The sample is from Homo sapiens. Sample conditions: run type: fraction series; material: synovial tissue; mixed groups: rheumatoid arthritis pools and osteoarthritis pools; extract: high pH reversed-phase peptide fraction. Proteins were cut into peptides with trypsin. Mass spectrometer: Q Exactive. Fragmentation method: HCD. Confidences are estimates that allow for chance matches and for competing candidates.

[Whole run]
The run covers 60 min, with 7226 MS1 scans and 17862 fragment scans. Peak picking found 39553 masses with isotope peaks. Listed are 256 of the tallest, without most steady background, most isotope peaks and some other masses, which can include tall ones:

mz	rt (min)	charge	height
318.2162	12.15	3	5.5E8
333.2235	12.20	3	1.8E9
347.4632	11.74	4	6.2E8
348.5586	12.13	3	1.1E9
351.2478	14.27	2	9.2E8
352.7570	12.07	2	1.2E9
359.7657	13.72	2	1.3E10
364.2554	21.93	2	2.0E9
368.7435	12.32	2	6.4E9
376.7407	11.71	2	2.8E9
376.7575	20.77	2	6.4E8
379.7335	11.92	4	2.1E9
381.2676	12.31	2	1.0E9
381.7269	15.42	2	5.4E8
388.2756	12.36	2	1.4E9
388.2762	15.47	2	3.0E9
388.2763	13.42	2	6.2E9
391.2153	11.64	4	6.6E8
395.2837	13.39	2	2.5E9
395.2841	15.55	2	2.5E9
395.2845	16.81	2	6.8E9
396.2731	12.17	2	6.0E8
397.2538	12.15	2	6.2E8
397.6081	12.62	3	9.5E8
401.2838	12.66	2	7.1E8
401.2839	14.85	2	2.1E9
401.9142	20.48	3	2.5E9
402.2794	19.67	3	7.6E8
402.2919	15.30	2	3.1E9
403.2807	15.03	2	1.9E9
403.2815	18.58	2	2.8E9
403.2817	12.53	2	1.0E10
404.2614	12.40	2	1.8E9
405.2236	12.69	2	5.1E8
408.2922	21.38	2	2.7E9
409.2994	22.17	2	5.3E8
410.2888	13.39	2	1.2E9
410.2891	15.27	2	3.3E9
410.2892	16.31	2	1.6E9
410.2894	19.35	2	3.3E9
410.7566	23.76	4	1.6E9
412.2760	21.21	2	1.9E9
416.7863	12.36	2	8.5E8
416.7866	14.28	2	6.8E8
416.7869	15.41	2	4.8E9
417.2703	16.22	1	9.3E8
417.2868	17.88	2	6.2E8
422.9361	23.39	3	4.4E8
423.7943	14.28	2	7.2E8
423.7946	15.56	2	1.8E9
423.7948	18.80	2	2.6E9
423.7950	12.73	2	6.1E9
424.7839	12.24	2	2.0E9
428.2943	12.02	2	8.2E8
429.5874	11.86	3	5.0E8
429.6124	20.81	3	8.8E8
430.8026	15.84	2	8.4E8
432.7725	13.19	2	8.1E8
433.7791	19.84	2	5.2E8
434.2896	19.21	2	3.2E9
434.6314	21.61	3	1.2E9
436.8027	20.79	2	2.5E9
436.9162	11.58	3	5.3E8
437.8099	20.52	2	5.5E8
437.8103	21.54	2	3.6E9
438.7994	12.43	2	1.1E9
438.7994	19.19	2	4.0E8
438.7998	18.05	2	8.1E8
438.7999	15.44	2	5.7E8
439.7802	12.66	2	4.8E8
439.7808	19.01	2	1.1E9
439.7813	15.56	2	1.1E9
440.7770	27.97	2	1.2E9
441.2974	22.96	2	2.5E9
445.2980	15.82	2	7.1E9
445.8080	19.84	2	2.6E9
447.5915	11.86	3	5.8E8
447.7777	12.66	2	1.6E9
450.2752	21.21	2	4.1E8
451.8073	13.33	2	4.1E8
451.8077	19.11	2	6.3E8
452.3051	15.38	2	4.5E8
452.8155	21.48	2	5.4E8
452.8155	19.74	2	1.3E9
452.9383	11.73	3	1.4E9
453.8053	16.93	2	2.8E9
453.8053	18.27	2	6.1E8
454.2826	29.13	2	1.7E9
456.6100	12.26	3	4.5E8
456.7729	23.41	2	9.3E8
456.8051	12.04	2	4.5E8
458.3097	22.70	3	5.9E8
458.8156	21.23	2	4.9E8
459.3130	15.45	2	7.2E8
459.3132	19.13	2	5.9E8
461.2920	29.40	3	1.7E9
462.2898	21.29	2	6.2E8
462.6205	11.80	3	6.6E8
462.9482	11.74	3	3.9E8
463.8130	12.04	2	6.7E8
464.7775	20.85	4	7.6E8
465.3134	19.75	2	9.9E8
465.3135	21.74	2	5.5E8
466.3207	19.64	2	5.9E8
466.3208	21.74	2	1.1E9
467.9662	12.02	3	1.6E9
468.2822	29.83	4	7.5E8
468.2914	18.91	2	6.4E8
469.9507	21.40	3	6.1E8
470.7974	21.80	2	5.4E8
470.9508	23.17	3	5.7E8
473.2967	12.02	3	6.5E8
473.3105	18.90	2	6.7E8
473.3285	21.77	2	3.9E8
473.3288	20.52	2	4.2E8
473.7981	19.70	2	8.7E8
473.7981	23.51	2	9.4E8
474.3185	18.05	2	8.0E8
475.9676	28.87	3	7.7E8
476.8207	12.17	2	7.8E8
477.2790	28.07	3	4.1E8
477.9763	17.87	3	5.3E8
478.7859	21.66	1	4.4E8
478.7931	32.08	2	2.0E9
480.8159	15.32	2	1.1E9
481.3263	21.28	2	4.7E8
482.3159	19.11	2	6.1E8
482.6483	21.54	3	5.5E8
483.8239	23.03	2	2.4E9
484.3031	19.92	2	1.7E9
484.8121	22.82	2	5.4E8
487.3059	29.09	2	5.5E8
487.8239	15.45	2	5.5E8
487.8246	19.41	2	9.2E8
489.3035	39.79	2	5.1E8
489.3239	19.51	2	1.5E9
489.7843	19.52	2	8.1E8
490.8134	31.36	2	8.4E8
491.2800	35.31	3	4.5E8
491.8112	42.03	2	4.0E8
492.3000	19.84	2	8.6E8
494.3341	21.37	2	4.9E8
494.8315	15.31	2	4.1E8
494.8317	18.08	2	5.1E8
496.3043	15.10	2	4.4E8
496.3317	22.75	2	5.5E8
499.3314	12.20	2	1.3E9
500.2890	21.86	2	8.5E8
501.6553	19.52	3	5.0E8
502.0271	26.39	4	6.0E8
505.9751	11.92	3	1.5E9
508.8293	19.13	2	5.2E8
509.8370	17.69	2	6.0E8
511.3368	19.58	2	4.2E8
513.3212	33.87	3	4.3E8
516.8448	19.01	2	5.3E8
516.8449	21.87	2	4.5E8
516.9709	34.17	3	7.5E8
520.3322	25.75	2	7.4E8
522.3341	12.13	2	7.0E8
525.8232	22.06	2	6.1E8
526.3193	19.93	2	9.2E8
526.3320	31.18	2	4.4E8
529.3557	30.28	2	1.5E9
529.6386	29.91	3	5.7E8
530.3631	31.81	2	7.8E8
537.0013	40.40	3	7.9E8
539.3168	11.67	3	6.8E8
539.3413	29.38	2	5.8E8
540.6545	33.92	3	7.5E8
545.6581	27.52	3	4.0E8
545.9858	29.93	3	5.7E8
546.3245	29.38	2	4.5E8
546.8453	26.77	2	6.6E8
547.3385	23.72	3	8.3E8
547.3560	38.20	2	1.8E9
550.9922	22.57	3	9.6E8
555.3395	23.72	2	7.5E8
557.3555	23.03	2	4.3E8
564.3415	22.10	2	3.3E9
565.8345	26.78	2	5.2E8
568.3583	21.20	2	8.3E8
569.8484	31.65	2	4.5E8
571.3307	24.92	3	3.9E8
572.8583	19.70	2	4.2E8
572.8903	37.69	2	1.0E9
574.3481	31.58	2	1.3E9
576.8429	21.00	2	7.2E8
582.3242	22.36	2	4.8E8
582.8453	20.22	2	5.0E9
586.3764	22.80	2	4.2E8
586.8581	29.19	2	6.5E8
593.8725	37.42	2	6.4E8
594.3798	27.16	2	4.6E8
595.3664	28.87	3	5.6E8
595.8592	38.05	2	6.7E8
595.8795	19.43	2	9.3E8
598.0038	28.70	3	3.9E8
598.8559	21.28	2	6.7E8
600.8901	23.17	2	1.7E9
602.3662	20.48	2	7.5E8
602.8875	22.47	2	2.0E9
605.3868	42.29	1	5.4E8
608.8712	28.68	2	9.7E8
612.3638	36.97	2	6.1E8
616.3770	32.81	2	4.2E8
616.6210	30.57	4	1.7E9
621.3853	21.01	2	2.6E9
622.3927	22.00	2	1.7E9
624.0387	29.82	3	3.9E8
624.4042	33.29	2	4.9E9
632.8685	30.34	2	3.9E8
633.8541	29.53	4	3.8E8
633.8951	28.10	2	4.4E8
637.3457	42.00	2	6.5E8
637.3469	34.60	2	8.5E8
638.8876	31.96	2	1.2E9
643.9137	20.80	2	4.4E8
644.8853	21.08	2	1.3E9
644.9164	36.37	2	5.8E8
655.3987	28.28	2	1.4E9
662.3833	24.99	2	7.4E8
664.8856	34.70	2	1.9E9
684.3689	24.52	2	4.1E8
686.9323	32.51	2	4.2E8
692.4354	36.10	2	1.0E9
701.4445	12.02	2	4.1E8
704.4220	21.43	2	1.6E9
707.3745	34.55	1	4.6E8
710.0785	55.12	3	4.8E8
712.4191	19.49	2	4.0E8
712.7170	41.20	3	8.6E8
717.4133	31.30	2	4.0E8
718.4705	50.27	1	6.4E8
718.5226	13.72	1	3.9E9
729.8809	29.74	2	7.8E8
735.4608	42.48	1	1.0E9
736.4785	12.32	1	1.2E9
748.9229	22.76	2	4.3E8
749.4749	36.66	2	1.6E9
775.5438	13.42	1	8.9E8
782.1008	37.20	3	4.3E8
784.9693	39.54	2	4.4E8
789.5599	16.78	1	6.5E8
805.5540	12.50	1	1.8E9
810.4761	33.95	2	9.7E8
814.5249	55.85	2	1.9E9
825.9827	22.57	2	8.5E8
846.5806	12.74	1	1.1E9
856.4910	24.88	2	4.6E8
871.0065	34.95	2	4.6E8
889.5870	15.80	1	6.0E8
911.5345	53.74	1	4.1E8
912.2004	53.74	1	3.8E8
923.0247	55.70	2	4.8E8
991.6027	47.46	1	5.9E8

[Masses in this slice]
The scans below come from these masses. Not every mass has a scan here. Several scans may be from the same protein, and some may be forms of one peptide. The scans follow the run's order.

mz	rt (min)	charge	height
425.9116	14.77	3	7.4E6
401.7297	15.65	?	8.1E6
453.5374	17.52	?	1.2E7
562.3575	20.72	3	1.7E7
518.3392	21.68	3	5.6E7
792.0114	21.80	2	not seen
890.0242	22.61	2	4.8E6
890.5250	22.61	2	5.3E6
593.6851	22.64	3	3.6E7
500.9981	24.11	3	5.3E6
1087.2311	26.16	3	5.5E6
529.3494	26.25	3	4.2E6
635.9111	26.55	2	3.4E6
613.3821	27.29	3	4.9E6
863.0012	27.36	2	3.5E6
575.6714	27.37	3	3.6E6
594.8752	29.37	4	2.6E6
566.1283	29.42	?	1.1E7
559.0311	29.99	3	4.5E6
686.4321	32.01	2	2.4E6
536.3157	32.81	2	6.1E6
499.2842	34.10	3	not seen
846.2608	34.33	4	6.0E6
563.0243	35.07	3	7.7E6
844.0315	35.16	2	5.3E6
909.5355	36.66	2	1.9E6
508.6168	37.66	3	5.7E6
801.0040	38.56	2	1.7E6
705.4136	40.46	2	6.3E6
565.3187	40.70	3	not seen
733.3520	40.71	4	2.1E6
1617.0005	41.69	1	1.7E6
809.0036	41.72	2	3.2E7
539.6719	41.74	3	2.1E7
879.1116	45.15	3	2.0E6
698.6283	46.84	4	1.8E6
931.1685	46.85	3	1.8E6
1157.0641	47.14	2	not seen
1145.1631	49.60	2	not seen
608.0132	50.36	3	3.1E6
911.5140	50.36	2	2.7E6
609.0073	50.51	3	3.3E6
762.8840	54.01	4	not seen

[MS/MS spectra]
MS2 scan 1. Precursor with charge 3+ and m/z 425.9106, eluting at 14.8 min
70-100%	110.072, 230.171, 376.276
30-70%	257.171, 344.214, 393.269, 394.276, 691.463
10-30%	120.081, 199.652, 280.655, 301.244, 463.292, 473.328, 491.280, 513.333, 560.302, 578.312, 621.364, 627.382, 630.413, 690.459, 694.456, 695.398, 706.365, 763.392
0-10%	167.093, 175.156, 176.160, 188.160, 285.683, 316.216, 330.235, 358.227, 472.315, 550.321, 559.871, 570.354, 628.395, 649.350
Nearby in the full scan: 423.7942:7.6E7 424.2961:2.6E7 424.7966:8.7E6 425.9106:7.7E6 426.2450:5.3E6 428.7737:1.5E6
Assignments: 110.072 imm H, 120.081 imm F, 230.171 tag ion, 257.171 y2++, 285.683 y3++, 316.216 a1, 344.214 b1, 376.276 y1, 463.292 a2, 491.280 b2, 513.333 y2, 550.321 a3, 560.302 b3-H2O, 570.354 y3, 578.312 b3, 627.382 y4, 649.350 b4, 706.365 b5, 763.392 b6
Possible identities:
- (tmt)-NFSAGGHK(tmt) - firm, 99%

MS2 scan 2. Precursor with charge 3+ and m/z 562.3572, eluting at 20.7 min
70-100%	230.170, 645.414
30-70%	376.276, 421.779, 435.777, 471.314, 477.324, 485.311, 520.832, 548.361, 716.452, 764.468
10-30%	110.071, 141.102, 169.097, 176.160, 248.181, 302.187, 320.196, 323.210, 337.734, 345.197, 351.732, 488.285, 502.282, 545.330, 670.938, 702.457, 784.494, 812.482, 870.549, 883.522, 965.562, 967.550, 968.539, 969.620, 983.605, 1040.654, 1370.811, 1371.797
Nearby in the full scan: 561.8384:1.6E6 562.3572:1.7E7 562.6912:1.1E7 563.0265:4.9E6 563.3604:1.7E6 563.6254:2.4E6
Assignments: 141.102 int(PA-CO), 169.097 int(PA), 230.170 tag ion, 323.210 y4++, 345.197 b1, 351.732 b2++, 376.276 y1, 435.777 b4++, 477.324 y2, 485.311 b5++, 520.832 b6++, 548.361 y3, 645.414 y4, 670.938 y9++, 702.457 b2, 716.452 y5, 870.549 b4, 969.620 b5, 983.605 y8, 1040.654 b6
Possible identities:
- (tmt)-DK(tmt)PAVAPATK(tmt) - firm, 99%

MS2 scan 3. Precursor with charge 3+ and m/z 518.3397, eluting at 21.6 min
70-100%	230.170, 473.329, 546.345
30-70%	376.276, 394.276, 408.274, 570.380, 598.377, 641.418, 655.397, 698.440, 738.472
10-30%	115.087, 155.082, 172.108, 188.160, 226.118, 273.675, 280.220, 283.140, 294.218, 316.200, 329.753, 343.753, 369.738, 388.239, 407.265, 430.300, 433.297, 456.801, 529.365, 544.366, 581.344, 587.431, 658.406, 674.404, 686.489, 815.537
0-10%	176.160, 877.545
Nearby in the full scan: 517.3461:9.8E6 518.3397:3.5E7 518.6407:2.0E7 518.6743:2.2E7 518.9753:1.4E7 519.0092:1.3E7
Assignments: 230.170 tag ion, 294.218 b1++, 343.753 b2++, 369.738 y5++, 376.276 y1, 408.274 b3++, 456.801 b4++, 473.329 y2, 544.366 y3, 587.431 b1, 641.418 y4, 738.472 y5, 815.537 b3
Possible identities:
- (tmt)-K(tmt)VEPPAPK(tmt) - firm, 99%

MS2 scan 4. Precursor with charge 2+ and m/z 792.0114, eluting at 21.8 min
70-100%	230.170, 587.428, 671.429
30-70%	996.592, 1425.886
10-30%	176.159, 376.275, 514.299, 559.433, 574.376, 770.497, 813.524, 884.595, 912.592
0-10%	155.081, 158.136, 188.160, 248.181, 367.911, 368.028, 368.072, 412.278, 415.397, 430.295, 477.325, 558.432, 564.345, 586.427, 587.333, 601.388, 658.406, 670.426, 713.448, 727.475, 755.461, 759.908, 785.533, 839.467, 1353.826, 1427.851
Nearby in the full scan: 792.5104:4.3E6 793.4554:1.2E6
Assignments: 230.170 tag ion, 376.275 y1, 477.325 y2, 559.433 a1, 574.376 y3, 587.428 b1, 671.429 y4, 770.497 y5, 785.533 a3, 813.524 b3, 884.595 a4, 912.592 b4, 996.592 y7
Possible identities:
- (tmt)-K(tmt)PEVPPTK(tmt) - firm, 99%

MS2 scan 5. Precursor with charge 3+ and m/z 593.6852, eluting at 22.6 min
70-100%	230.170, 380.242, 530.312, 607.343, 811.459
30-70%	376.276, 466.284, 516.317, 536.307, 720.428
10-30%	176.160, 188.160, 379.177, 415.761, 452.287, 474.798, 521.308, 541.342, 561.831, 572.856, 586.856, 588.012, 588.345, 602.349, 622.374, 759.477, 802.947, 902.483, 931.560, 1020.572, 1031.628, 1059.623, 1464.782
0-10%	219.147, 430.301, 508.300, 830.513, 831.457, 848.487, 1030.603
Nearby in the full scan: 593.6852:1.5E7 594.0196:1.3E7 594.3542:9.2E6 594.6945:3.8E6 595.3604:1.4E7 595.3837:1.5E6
Assignments: 230.170 tag ion, 376.276 y1, 380.242 b3++, 415.761 b4++, 466.284 b5++, 521.308 b6-H2O++, 530.312 b6++, 536.307 y2, 586.856 b7++, 588.012 parent-NH3+++, 588.345 parent-NH3+++ isotope, 607.343 y3, 622.374 b8++, 720.428 y4, 759.477 b3, 830.513 b4, 831.457 y5-NH3, 848.487 y5, 931.560 b5, 1020.572 y7, 1031.628 a6, 1059.623 b6
Possible identities:
- (tmt)-K(tmt)GDATQLAC(cam)K(tmt) - firm, 99%

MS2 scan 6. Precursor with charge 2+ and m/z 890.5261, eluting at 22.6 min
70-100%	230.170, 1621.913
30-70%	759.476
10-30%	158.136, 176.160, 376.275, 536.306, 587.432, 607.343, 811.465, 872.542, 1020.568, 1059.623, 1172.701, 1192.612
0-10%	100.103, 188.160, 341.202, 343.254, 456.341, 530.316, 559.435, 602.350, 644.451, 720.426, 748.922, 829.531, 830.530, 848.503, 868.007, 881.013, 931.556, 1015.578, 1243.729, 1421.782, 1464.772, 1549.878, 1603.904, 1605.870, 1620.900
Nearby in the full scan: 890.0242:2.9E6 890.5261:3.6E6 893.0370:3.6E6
Assignments: 230.170 tag ion, 376.275 y1, 530.316 b6++, 536.306 y2, 559.435 a1, 587.432 b1, 607.343 y3, 644.451 b2, 720.426 y4, 759.476 b3, 881.013 parent-H2O++, 931.556 b5, 1020.568 y7, 1059.623 b6, 1172.701 b7, 1192.612 y9, 1243.729 b8
Possible identities:
- (tmt)-K(tmt)GDATQLAC(cam)K(tmt) picked at isotope +1 - firm, 99%

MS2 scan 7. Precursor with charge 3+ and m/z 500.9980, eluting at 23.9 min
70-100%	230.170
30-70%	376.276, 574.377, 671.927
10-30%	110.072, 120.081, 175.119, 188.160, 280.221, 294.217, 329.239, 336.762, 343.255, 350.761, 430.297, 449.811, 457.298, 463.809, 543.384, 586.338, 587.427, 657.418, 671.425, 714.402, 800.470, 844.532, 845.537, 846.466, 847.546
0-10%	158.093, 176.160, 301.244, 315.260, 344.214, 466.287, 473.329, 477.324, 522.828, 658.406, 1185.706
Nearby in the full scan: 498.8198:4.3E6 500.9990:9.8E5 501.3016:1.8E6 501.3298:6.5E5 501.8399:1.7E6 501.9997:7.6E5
Assignments: 230.170 tag ion, 294.217 b1++, 350.761 b2++, 376.276 y1, 463.809 b4++, 477.324 y2, 574.377 y3, 587.427 b1, 800.470 y5
Possible identities:
- (tmt)-K(tmt)IPEPTK(tmt) picked at isotope +1 - firm, 98%

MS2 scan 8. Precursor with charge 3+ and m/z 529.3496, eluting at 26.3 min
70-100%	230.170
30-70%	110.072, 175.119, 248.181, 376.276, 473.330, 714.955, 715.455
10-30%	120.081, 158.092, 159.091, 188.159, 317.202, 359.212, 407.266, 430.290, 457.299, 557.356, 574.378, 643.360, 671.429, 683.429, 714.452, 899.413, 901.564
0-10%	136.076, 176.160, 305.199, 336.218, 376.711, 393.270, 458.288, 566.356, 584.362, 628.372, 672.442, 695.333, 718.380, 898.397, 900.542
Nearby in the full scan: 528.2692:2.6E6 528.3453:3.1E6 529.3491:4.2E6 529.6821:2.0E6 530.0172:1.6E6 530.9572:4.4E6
Assignments: 230.170 tag ion, 336.218 y4++, 376.276 y1, 407.266 b3++, 557.356 y3-NH3, 574.378 y3, 671.429 y4
Possible identities:
- (tmt)-K(tmt)PEVPPTK(tmt) picked at isotope +3 - fair, 70%
- (tmt)-EVANLK(tmt)PK(tmt) - speculative, 5%
- other - speculative, 25%

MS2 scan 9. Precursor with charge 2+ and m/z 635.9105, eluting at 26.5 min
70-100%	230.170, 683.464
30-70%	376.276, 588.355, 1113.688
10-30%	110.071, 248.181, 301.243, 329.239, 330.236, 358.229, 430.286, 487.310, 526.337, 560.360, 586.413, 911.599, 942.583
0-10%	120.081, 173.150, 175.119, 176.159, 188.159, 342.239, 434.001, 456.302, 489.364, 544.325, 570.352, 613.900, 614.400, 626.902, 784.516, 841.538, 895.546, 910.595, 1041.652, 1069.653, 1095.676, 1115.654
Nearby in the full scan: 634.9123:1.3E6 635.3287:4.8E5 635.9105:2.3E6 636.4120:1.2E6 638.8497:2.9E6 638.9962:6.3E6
Assignments: 230.170 tag ion, 301.243 a1, 329.239 b1, 342.239 y4++, 376.276 y1, 430.286 b2, 487.310 b3, 489.364 y2, 560.360 a4, 570.352 b4-H2O, 586.413 y3, 588.355 b4, 626.902 parent-H2O++, 683.464 y4, 784.516 y5, 841.538 y6, 895.546 b7, 942.583 y7
Possible identities:
- (tmt)-VTGTPPIK(tmt) - firm, 99%

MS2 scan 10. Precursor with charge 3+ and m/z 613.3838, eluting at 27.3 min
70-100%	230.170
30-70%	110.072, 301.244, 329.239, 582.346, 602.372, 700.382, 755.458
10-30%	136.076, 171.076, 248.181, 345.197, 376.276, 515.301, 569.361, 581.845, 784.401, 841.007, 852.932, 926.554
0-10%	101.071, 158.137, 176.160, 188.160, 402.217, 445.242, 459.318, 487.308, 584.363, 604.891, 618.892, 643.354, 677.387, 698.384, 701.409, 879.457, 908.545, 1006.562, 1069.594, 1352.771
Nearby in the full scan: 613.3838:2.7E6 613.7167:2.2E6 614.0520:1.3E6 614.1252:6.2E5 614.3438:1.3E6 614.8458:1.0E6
Assignments: 101.071 imm Q, 230.170 tag ion, 301.244 a1, 329.239 b1, 376.276 y1, 487.308 y2-H2O, 569.361 b6++, 584.363 y3-H2O, 602.372 y3, 618.892 b7++, 755.458 y9++, 908.545 y6-H2O, 926.554 y6
Possible identities:
- (tmt)-VPEK(tmt)PQVPEK(tmt) - firm, 99%

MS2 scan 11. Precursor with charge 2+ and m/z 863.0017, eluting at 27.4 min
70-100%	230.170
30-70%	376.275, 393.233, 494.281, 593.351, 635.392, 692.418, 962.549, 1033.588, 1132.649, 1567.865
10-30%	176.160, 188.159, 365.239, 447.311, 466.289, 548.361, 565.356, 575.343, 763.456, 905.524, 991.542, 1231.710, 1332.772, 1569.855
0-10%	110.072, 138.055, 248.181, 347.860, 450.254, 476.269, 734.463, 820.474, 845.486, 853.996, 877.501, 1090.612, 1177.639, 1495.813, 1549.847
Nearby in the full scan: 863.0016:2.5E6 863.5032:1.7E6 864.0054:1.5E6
Assignments: 230.170 tag ion, 365.239 a1, 376.275 y1, 393.233 b1, 447.311 y2, 466.289 a2, 476.269 b2-H2O, 494.281 b2, 548.361 y3, 565.356 a3, 575.343 b3-H2O, 593.351 b3, 635.392 y4, 692.418 b4, 734.463 y5, 763.456 b5, 820.474 b6, 853.996 parent-H2O++, 877.501 b7, 905.524 y7, 962.549 y8, 991.542 b8, 1033.588 y9, 1090.612 b9, 1132.649 y10, 1177.639 b10, 1231.710 y11, 1332.772 y12
Possible identities:
- (tmt)-YTVVAGGNVSTAK(tmt) - firm, 99%

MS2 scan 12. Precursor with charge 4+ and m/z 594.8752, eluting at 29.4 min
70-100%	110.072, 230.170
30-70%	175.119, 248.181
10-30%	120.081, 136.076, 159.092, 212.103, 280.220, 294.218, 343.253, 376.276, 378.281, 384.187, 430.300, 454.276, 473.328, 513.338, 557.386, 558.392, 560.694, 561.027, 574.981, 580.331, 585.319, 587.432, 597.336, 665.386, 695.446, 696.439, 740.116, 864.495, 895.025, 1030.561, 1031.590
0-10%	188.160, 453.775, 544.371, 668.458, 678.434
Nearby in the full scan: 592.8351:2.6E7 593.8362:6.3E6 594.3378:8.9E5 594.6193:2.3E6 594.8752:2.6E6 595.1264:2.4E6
Assignments: 175.119 y1, 230.170 tag ion, 294.218 b1++, 384.187 y3-NH3, 513.338 b5++, 560.694 b9+++, 561.027 b9+++ isotope, 587.432 b1, 597.336 y5, 864.495 y8, 895.025 y14++
Possible identities:
- (tmt)-K(tmt)PVLEEK(tmt)PAVPVPER picked at isotope +1 - fair, 65%
- other - speculative, 35%

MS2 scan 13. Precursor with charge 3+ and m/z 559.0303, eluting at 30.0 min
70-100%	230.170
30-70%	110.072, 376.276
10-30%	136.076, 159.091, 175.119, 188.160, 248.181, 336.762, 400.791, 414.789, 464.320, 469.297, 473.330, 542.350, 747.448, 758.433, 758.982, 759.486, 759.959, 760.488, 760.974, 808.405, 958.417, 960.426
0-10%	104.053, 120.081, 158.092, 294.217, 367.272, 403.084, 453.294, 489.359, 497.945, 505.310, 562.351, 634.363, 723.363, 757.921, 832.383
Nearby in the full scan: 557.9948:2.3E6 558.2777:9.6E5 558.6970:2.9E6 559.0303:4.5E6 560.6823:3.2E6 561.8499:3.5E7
Assignments: 230.170 tag ion, 294.217 b1++, 376.276 y1, 414.789 b3++, 464.320 b4++, 505.310 y2, 634.363 y3, 747.448 y4
Possible identities:
- (tmt)-K(tmt)IQVLEEK(tmt) picked at isotope +1 - good, 95%

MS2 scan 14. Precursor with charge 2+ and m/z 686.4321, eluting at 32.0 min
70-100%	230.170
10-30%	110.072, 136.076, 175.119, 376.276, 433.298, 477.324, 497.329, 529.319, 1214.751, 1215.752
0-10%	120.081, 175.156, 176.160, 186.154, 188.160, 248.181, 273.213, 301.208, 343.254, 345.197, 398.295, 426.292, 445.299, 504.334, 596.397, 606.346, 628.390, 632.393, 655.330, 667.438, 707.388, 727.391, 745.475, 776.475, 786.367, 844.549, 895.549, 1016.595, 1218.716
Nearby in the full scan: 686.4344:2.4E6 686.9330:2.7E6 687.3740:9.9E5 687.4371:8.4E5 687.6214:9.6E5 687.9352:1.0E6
Assignments: 230.170 tag ion, 376.276 y1, 398.295 a2, 426.292 b2, 477.324 y2, 497.329 b3, 596.397 b4, 667.438 b5, 776.475 y5, 895.549 b7
Possible identities:
- (tmt)-PVAVALDTK(tmt) - good, 85%
- other - speculative, 15%

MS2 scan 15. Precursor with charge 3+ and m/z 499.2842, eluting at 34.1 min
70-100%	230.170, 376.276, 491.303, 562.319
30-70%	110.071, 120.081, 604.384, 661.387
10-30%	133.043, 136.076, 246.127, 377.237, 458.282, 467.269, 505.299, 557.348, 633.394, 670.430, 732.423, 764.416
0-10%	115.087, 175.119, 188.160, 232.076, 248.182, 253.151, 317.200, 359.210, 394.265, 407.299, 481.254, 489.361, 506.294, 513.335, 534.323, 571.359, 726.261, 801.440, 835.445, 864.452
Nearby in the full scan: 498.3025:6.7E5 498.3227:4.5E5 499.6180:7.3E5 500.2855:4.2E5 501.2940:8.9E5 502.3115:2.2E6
Assignments: 120.081 imm F, 133.043 imm C(cam), 230.170 tag ion, 232.076 int(AC(cam)), 376.276 y1, 377.237 b1, 491.303 y2, 505.299 b2, 534.323 a3, 562.319 b3, 604.384 y3, 633.394 a4, 661.387 b4, 732.423 b5, 764.416 y4, 835.445 y5
Possible identities:
- (tmt)-FQGVAC(cam)LDK(tmt) - firm, 99%

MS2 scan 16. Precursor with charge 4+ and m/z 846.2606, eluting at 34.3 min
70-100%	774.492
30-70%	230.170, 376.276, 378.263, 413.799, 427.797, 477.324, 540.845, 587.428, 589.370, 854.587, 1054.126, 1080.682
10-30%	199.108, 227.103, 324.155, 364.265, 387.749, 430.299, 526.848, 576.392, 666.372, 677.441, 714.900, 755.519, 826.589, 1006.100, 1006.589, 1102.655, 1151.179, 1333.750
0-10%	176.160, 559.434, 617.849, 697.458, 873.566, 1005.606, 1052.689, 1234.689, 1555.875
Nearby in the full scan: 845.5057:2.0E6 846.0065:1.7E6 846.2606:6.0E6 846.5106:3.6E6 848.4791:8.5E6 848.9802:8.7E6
Assignments: 199.108 int(PT), 227.103 int(PE), 230.170 tag ion, 324.155 int(PEP), 376.276 y1, 378.263 b3++, 387.749 y5++, 427.797 b4++, 477.324 y2, 540.845 b6++, 559.434 a1, 576.392 y3, 587.428 b1, 589.370 b7++, 677.441 y4, 755.519 b3, 774.492 y5, 826.589 a4, 854.587 b4, 873.566 y6, 1005.606 y14++, 1006.100 y14++ isotope, 1052.689 a6, 1054.126 y15++, 1080.682 b6, 1102.655 y16++, 1151.179 y17++, 1555.875 y12
Possible identities:
- (tmt)-K(tmt)PAVPEPPPPK(tmt)PVEEVEVPTVTK(tmt) picked at isotope +1 - firm, 99%

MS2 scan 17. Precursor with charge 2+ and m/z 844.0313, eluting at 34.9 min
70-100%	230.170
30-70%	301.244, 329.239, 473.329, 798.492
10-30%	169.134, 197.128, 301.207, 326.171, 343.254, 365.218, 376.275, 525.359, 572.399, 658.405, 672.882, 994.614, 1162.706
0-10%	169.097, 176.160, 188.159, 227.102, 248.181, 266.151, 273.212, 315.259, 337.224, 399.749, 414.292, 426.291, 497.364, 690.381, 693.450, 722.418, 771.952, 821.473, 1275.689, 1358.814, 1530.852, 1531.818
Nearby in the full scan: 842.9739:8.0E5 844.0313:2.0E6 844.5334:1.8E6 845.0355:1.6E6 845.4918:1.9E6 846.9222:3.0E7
Assignments: 169.097 int(PA), 169.134 int(PV-CO), 197.128 int(PV), 227.102 int(PE), 230.170 tag ion, 266.151 int(PAP), 301.244 a1, 326.171 int(VPE), 329.239 b1, 365.218 int(PVPA), 376.275 y1, 426.291 b2, 473.329 y2, 497.364 a3, 525.359 b3, 572.399 y3, 693.450 b5, 798.492 y5, 994.614 y7, 1162.706 y9, 1358.814 y11
Possible identities:
- (tmt)-VPVPAPVPEVPK(tmt) - firm, 99%

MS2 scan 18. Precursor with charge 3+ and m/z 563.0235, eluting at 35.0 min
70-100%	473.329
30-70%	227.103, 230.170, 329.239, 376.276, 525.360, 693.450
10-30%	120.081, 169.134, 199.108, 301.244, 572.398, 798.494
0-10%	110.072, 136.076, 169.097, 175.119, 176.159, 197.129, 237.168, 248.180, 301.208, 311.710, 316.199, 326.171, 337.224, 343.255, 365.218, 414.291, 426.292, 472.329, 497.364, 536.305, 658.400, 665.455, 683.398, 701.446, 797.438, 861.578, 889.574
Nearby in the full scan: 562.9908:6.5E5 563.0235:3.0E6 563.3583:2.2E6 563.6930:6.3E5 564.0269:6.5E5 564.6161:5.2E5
The same neutral mass as scan 17, in a different charge state and at about the same time. Shared peaks include scan 17's b1, b2, b3, b5, y1, y2, y3 and y5.
Assignments: 169.097 int(PA), 169.134 int(PV-CO), 197.129 int(PV), 199.108 int(PE-CO), 227.103 int(PE), 230.170 tag ion, 237.168 y2++, 301.244 a1, 326.171 int(VPE), 329.239 b1, 365.218 int(PVPA), 376.276 y1, 426.292 b2, 473.329 y2, 497.364 a3, 525.360 b3, 572.398 y3, 665.455 a5, 693.450 b5, 701.446 y4, 798.494 y5, 861.578 a7, 889.574 b7
Possible identities:
- (tmt)-VPVPAPVPEVPK(tmt) - firm, 99%

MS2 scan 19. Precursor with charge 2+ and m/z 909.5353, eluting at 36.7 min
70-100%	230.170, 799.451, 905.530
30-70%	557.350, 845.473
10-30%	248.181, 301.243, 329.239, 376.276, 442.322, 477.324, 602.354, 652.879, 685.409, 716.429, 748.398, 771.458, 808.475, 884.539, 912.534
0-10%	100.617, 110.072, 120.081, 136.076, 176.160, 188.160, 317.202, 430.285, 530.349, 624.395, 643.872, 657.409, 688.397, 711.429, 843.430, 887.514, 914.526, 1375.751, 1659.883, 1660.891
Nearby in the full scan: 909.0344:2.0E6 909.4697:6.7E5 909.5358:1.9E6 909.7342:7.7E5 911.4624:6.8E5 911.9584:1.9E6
Assignments: 120.081 imm F, 230.170 tag ion, 301.243 a1, 329.239 b1, 376.276 y1, 442.322 b2, 477.324 y2, 557.350 b3, 624.395 y3, 657.409 a4, 685.409 b4, 711.429 y4, 771.458 a5, 799.451 b5, 808.475 y5, 884.539 a6, 887.514 y6-H2O, 905.530 y6, 912.534 b6, 1375.751 y10
Possible identities:
- (tmt)-VLDQNIPPSFTK(tmt) picked at isotope +1 - firm, 99%

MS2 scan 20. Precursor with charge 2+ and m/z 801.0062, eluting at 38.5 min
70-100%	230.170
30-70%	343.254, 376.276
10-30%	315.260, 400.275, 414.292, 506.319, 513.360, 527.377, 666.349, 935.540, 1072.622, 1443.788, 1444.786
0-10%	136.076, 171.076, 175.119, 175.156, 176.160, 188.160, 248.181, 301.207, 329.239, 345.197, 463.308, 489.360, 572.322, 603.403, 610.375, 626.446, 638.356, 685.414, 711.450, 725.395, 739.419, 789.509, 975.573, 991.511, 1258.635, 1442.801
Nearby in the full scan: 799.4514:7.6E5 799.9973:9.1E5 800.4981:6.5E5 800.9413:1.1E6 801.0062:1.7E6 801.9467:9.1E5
Assignments: 230.170 tag ion, 301.207 b1, 376.276 y1, 400.275 b2, 489.360 y2, 513.360 b3, 626.446 b4, 975.573 y7
Possible identities:
- (tmt)-AVLISEAQAIK(tmt) - firm, 99%

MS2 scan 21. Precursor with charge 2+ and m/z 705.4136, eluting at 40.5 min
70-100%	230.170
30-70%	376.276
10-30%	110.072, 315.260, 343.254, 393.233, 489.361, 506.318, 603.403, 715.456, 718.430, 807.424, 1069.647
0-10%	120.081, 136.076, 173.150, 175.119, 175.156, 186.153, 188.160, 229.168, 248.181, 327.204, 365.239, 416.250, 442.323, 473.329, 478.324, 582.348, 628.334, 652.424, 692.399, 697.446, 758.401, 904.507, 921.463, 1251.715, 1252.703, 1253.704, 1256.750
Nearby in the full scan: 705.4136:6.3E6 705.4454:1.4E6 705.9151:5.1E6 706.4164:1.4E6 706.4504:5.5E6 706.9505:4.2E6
Assignments: 136.076 imm Y, 230.170 tag ion, 376.276 y1, 416.250 b1, 489.361 y2, 652.424 y3, 758.401 b4, 921.463 b5
Possible identities:
- (tmt)-WVQDYIK(tmt) - good, 95%

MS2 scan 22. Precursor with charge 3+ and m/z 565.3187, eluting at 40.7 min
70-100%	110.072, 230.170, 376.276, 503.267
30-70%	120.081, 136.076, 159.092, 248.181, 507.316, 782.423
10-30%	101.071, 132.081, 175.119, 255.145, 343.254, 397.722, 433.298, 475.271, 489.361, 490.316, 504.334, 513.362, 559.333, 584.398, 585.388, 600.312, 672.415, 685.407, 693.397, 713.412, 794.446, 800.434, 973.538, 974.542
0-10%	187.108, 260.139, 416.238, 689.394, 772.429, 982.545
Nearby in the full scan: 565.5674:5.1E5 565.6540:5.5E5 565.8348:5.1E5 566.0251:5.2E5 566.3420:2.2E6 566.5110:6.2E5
Assignments: 159.092 imm W, 187.108 int(SV), 230.170 tag ion, 376.276 y1, 397.722 y4++, 475.271 a3, 503.267 b3, 507.316 y2, 600.312 b4, 685.407 a5, 693.397 y3, 713.412 b5, 782.423 b6-H2O, 794.446 y4, 800.434 b6, 982.545 b8-H2O
Possible identities:
- (tmt)-GSEPISVTWMK(tmt) picked at isotope +1 - firm, 99%

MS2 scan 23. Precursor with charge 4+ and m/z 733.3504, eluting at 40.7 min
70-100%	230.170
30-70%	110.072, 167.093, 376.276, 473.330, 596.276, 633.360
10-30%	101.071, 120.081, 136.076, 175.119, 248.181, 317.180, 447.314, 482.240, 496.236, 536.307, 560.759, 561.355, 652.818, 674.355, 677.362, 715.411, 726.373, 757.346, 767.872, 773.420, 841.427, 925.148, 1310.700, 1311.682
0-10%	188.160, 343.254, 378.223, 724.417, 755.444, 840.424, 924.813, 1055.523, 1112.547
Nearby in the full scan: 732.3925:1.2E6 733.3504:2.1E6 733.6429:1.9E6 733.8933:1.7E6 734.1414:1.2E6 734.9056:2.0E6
Assignments: 101.071 imm Q, 110.072 imm H, 120.081 imm F, 136.076 imm Y, 230.170 tag ion, 317.180 y3++, 376.276 y1, 496.236 b6++, 536.307 y2, 560.759 b7++, 596.276 b8++, 633.360 y3, 652.818 b9++, 757.346 b4, 767.872 b11-H2O++
Possible identities:
- (tmt)-YGFC(cam)PHEALFTMGGNAEGQPC(cam)K(tmt) picked at isotope +1 - fair, 65%
- (tmt)-YGFC(cam)PHEALFTMGGN(deam)AEGQPC(cam)K(tmt) - speculative, 20%
- other - speculative, 15%

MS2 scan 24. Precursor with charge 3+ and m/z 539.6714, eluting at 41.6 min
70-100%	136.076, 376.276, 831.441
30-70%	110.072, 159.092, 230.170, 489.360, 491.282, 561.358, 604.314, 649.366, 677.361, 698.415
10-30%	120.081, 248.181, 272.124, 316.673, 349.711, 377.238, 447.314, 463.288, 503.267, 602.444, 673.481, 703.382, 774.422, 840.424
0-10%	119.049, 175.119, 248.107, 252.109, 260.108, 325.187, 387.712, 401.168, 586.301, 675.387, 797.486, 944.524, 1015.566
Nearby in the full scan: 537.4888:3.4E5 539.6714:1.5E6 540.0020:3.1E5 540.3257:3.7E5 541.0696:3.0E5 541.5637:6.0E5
Assignments: 230.170 tag ion, 376.276 y1, 489.360 y2, 503.267 b3, 586.301 b4-H2O, 602.444 y3, 604.314 b4, 673.481 y4, 675.387 a5, 703.382 b5, 774.422 b6, 831.441 b7, 944.524 b8, 1015.566 b9
Possible identities:
- (tmt)-GTDTVAGLALIK(tmt) - firm, 99%

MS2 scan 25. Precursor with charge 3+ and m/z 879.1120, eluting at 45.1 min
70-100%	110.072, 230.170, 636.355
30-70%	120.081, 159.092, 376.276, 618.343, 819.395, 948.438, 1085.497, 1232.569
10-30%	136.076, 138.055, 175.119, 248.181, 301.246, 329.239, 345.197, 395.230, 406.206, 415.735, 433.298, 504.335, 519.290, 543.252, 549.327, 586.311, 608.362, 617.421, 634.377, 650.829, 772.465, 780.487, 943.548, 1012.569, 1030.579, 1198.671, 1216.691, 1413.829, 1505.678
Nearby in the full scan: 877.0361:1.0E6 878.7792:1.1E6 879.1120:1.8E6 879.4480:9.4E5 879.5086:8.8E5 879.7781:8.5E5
Assignments: 110.072 imm H, 120.081 imm F, 136.076 imm Y, 159.092 imm W, 175.119 y1, 230.170 tag ion, 301.246 a1, 329.239 b1, 395.230 int(SPPI), 406.206 y4, 519.290 y5, 543.252 y10++, 549.327 b3, 608.362 a4, 618.343 b4-H2O, 636.355 b4, 819.395 y8, 943.548 b7, 948.438 y9, 1012.569 b8-H2O, 1030.579 b8, 1085.497 y10, 1198.671 b10-H2O, 1216.691 b10, 1232.569 y11, 1505.678 y13
Possible identities:
- (tmt)-VYGSPPISVSWFHEGNEISSGR picked at isotope +1 - firm, 99%

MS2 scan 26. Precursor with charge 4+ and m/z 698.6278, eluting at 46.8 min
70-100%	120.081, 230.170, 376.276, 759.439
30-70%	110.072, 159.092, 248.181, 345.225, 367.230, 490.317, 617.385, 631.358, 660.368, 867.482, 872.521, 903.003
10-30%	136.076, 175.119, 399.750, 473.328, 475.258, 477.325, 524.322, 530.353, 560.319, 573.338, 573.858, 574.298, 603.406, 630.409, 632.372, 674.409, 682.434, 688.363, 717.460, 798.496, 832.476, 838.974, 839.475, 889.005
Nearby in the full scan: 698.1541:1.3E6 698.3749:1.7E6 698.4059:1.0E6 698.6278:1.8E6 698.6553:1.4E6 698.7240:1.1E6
Assignments: 120.081 imm F, 159.092 imm W, 230.170 tag ion, 376.276 y1, 473.328 y2, 530.353 y3, 560.319 b4, 617.385 y4, 631.358 b5
Possible identities:
- (tmt)-VSGSAPISVGWFQDGNEIVSGPK(tmt) picked at isotope +2 - fair, 80%
- (tmt)-VSGSAPISVGWFQDGN(deam)EIVSGPK(tmt) picked at isotope +1 - speculative, 10%
- other - speculative, 10%

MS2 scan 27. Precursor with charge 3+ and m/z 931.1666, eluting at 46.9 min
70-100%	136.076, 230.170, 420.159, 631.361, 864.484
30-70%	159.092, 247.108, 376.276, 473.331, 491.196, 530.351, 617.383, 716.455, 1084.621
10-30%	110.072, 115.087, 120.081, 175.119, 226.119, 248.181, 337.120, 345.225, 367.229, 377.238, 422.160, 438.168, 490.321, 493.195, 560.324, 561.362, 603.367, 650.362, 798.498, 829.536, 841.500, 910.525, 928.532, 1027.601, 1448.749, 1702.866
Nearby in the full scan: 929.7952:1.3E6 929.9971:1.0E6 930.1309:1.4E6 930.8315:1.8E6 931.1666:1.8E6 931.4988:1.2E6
Assignments: 120.081 imm F, 159.092 imm W, 230.170 tag ion, 376.276 y1, 473.331 y2, 530.351 y3, 560.324 b4, 603.367 a5, 617.383 y4, 631.361 b5, 716.455 y5, 829.536 y6, 841.500 b7, 910.525 b8-H2O, 928.532 b8, 1027.601 b9, 1084.621 b10
Possible identities:
- (tmt)-VSGSAPISVGWFQDGNEIVSGPK(tmt) picked at isotope +2 - fair, 65%
- (tmt)-VSGSAPISVGWFQDGN(deam)EIVSGPK(tmt) picked at isotope +1 - speculative, 20%
- (tmt)-VSGSAPISVGWFQ(deam)DGNEIVSGPK(tmt) picked at isotope +1 - speculative, 10%

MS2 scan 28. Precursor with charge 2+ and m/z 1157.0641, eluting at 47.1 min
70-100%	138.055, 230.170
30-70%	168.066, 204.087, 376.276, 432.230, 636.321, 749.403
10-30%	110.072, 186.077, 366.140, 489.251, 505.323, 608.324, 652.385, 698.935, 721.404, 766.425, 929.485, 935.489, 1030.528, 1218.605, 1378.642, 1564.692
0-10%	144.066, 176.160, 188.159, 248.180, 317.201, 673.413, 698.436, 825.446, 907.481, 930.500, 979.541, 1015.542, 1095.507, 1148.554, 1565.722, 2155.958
Assignments: 230.170 tag ion, 317.201 b1, 376.276 y1, 432.230 b2, 489.251 b3, 505.323 y2, 608.324 a4, 636.321 b4, 652.385 y3, 721.404 a5, 749.403 b5, 766.425 y4, 907.481 a6, 929.485 y5, 935.489 b6, 1030.528 y6, 1095.507 b7, 1148.554 parent-NH3++, 1218.605 y8, 1378.642 y9
Possible identities:
- (tmt)-SDGFLWC(cam)STTYNFEK(tmt) - firm, 99%

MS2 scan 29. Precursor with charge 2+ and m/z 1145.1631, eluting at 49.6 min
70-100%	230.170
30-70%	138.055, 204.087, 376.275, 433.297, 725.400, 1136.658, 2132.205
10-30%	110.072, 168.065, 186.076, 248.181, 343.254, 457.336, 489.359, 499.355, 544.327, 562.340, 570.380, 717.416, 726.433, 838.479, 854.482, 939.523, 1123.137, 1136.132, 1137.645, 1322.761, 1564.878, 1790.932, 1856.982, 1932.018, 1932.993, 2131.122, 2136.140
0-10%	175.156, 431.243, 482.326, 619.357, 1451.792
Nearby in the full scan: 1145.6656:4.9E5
Assignments: 230.170 tag ion, 343.254 b1, 376.275 y1, 433.297 y2, 482.326 b2-NH3, 499.355 b2, 544.327 y3-H2O, 562.340 y3, 619.357 b9++, 717.416 b11-H2O++, 725.400 y4, 726.433 b11++, 838.479 y5, 854.482 b5, 939.523 y6, 1136.658 parent-NH3++, 1564.878 y12
Possible identities:
- (tmt)-LRPEEALQALTIYEGK(tmt) - firm, 99%

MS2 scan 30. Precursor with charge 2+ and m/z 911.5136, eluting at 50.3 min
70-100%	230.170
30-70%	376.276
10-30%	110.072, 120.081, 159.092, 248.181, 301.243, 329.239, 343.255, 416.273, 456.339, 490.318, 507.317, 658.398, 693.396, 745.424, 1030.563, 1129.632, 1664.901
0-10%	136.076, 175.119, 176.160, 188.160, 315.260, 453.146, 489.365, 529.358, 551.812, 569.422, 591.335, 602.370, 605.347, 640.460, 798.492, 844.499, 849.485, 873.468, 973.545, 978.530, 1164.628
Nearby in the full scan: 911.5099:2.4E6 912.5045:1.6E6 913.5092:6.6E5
Assignments: 159.092 imm W, 230.170 tag ion, 301.243 a1, 329.239 b1, 376.276 y1, 416.273 b2, 507.317 y2, 529.358 b3, 658.398 b4, 693.396 y3, 745.424 b5, 844.499 b6, 849.485 y5, 973.545 b7, 978.530 y6, 1030.563 b8, 1129.632 b9, 1164.628 y8
Possible identities:
- (tmt)-VSLESVEGVWMK(tmt) - firm, 99%

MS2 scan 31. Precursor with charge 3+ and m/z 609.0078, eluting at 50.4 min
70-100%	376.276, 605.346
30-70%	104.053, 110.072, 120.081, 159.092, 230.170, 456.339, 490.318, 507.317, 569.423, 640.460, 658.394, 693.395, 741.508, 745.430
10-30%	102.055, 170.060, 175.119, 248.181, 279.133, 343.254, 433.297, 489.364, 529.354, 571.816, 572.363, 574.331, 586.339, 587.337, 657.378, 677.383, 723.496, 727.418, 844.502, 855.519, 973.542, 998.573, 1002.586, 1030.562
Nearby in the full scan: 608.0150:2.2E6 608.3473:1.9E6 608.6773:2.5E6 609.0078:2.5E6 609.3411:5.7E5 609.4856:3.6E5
Assignments: 102.055 imm E, 104.053 imm M, 159.092 imm W, 230.170 tag ion, 376.276 y1, 507.317 y2, 529.354 b3, 658.394 b4, 693.395 y3, 727.418 b5-H2O, 745.430 b5, 844.502 b6, 973.542 b7, 1030.562 b8
Possible identities:
- (tmt)-VSLESVEGVWMK(tmt) picked at isotope +3 - good, 90%

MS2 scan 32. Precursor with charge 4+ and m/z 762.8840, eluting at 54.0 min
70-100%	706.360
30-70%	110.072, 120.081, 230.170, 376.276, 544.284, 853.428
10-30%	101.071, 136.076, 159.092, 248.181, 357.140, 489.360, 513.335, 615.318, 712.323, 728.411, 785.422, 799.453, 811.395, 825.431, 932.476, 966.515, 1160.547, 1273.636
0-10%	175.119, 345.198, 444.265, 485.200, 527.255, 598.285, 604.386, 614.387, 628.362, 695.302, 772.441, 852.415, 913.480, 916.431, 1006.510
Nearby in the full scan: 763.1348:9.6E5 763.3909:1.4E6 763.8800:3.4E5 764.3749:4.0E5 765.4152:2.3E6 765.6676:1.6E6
Assignments: 101.071 imm Q, 110.072 imm H, 120.081 imm F, 136.076 imm Y, 159.092 imm W, 230.170 tag ion, 376.276 y1, 513.335 y2, 544.284 y7-H2O++, 614.387 y3, 706.360 y15+++, 785.422 b5, 932.476 b6, 1006.510 y6
Possible identities:
- (tmt)-PMPETFWFHDGQQIVNDYTHK(tmt) - fair, 75%
- other - speculative, 25%

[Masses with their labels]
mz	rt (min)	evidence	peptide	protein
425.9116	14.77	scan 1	(tmt)-NFSAGGHK(tmt)	VDAC3
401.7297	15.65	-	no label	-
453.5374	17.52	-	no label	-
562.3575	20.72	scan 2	(tmt)-DK(tmt)PAVAPATK(tmt)	TTN
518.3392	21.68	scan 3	(tmt)-K(tmt)VEPPAPK(tmt)	TTN
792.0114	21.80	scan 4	(tmt)-K(tmt)PEVPPTK(tmt)	TTN
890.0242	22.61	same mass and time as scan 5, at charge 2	(tmt)-K(tmt)GDATQLAC(cam)K(tmt)	TTN
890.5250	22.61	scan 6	(tmt)-K(tmt)GDATQLAC(cam)K(tmt) picked at isotope +1	TTN
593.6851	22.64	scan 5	(tmt)-K(tmt)GDATQLAC(cam)K(tmt)	TTN
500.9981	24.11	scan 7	(tmt)-K(tmt)IPEPTK(tmt) picked at isotope +1	TTN
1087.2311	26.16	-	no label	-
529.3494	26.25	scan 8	(tmt)-K(tmt)PEVPPTK(tmt) picked at isotope +3 (uncertain)	TTN, if the peptide is right
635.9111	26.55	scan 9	(tmt)-VTGTPPIK(tmt)	TTN
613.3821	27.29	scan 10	(tmt)-VPEK(tmt)PQVPEK(tmt)	TTN
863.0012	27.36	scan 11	(tmt)-YTVVAGGNVSTAK(tmt)	TTN
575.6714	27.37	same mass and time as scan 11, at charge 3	(tmt)-YTVVAGGNVSTAK(tmt)	TTN
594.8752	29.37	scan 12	(tmt)-K(tmt)PVLEEK(tmt)PAVPVPER picked at isotope +1 (uncertain)	TTN, if the peptide is right
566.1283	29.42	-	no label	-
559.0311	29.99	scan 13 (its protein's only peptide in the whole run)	(tmt)-K(tmt)IQVLEEK(tmt) picked at isotope +1	EMILIN2 (rests on one peptide)
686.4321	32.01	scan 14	(tmt)-PVAVALDTK(tmt)	-
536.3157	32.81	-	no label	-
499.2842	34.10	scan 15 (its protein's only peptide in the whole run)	(tmt)-FQGVAC(cam)LDK(tmt)	MNDA (rests on one peptide)
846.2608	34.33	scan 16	(tmt)-K(tmt)PAVPEPPPPK(tmt)PVEEVEVPTVTK(tmt) picked at isotope +1	TTN
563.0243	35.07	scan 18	(tmt)-VPVPAPVPEVPK(tmt)	a variant or close relative of TTN
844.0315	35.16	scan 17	(tmt)-VPVPAPVPEVPK(tmt)	a variant or close relative of TTN
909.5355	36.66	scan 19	(tmt)-VLDQNIPPSFTK(tmt) picked at isotope +1	TTN
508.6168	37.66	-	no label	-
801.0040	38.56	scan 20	(tmt)-AVLISEAQAIK(tmt)	DYNC1H1
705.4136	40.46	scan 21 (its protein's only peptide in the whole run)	(tmt)-WVQDYIK(tmt)	CCL14 (rests on one peptide)
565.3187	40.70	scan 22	(tmt)-GSEPISVTWMK(tmt) picked at isotope +1	TTN
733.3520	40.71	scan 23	(tmt)-YGFC(cam)PHEALFTMGGNAEGQPC(cam)K(tmt) picked at isotope +1 (uncertain)	MMP2
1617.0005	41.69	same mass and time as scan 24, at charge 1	(tmt)-GTDTVAGLALIK(tmt)	NAMPT
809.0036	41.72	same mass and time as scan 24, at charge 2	(tmt)-GTDTVAGLALIK(tmt)	NAMPT
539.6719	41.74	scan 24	(tmt)-GTDTVAGLALIK(tmt)	NAMPT
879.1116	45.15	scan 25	(tmt)-VYGSPPISVSWFHEGNEISSGR picked at isotope +1	TTN
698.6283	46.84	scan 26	(tmt)-VSGSAPISVGWFQDGNEIVSGPK(tmt) picked at isotope +2 (uncertain)	TTN
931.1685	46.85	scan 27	(tmt)-VSGSAPISVGWFQDGNEIVSGPK(tmt) picked at isotope +2 (uncertain)	TTN
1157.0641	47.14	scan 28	(tmt)-SDGFLWC(cam)STTYNFEK(tmt)	MMP2
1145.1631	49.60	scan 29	(tmt)-LRPEEALQALTIYEGK(tmt)	DYNC1H1
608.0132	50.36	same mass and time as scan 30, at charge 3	(tmt)-VSLESVEGVWMK(tmt)	TTN
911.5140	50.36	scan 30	(tmt)-VSLESVEGVWMK(tmt)	TTN
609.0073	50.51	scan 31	(tmt)-VSLESVEGVWMK(tmt) picked at isotope +3	TTN
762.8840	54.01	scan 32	(tmt)-PMPETFWFHDGQQIVNDYTHK(tmt) (uncertain)	TTN, if the peptide is right

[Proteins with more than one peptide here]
- Scans 2, 3, 4, 5, 6, 7, 9, 10, 11, 16, 17, 18, 19, 22, 25, 26, 27, 30 and 31: 15 peptides of Titin (TTN, Q8WZ42) or of its close relatives. Scans 8, 12 and 32 may belong here too.
- Scans 20 and 29: 2 peptides of Cytoplasmic dynein 1 heavy chain 1 (DYNC1H1, Q14204). These scans cover residues 1271-1286 and 3452-3462 of its 4646 residues.
- Scans 23 and 28: 2 peptides of 72 kDa type IV collagenase (MMP2, P08253). These scans cover residues 253-267 and 271-292 of its 660 residues.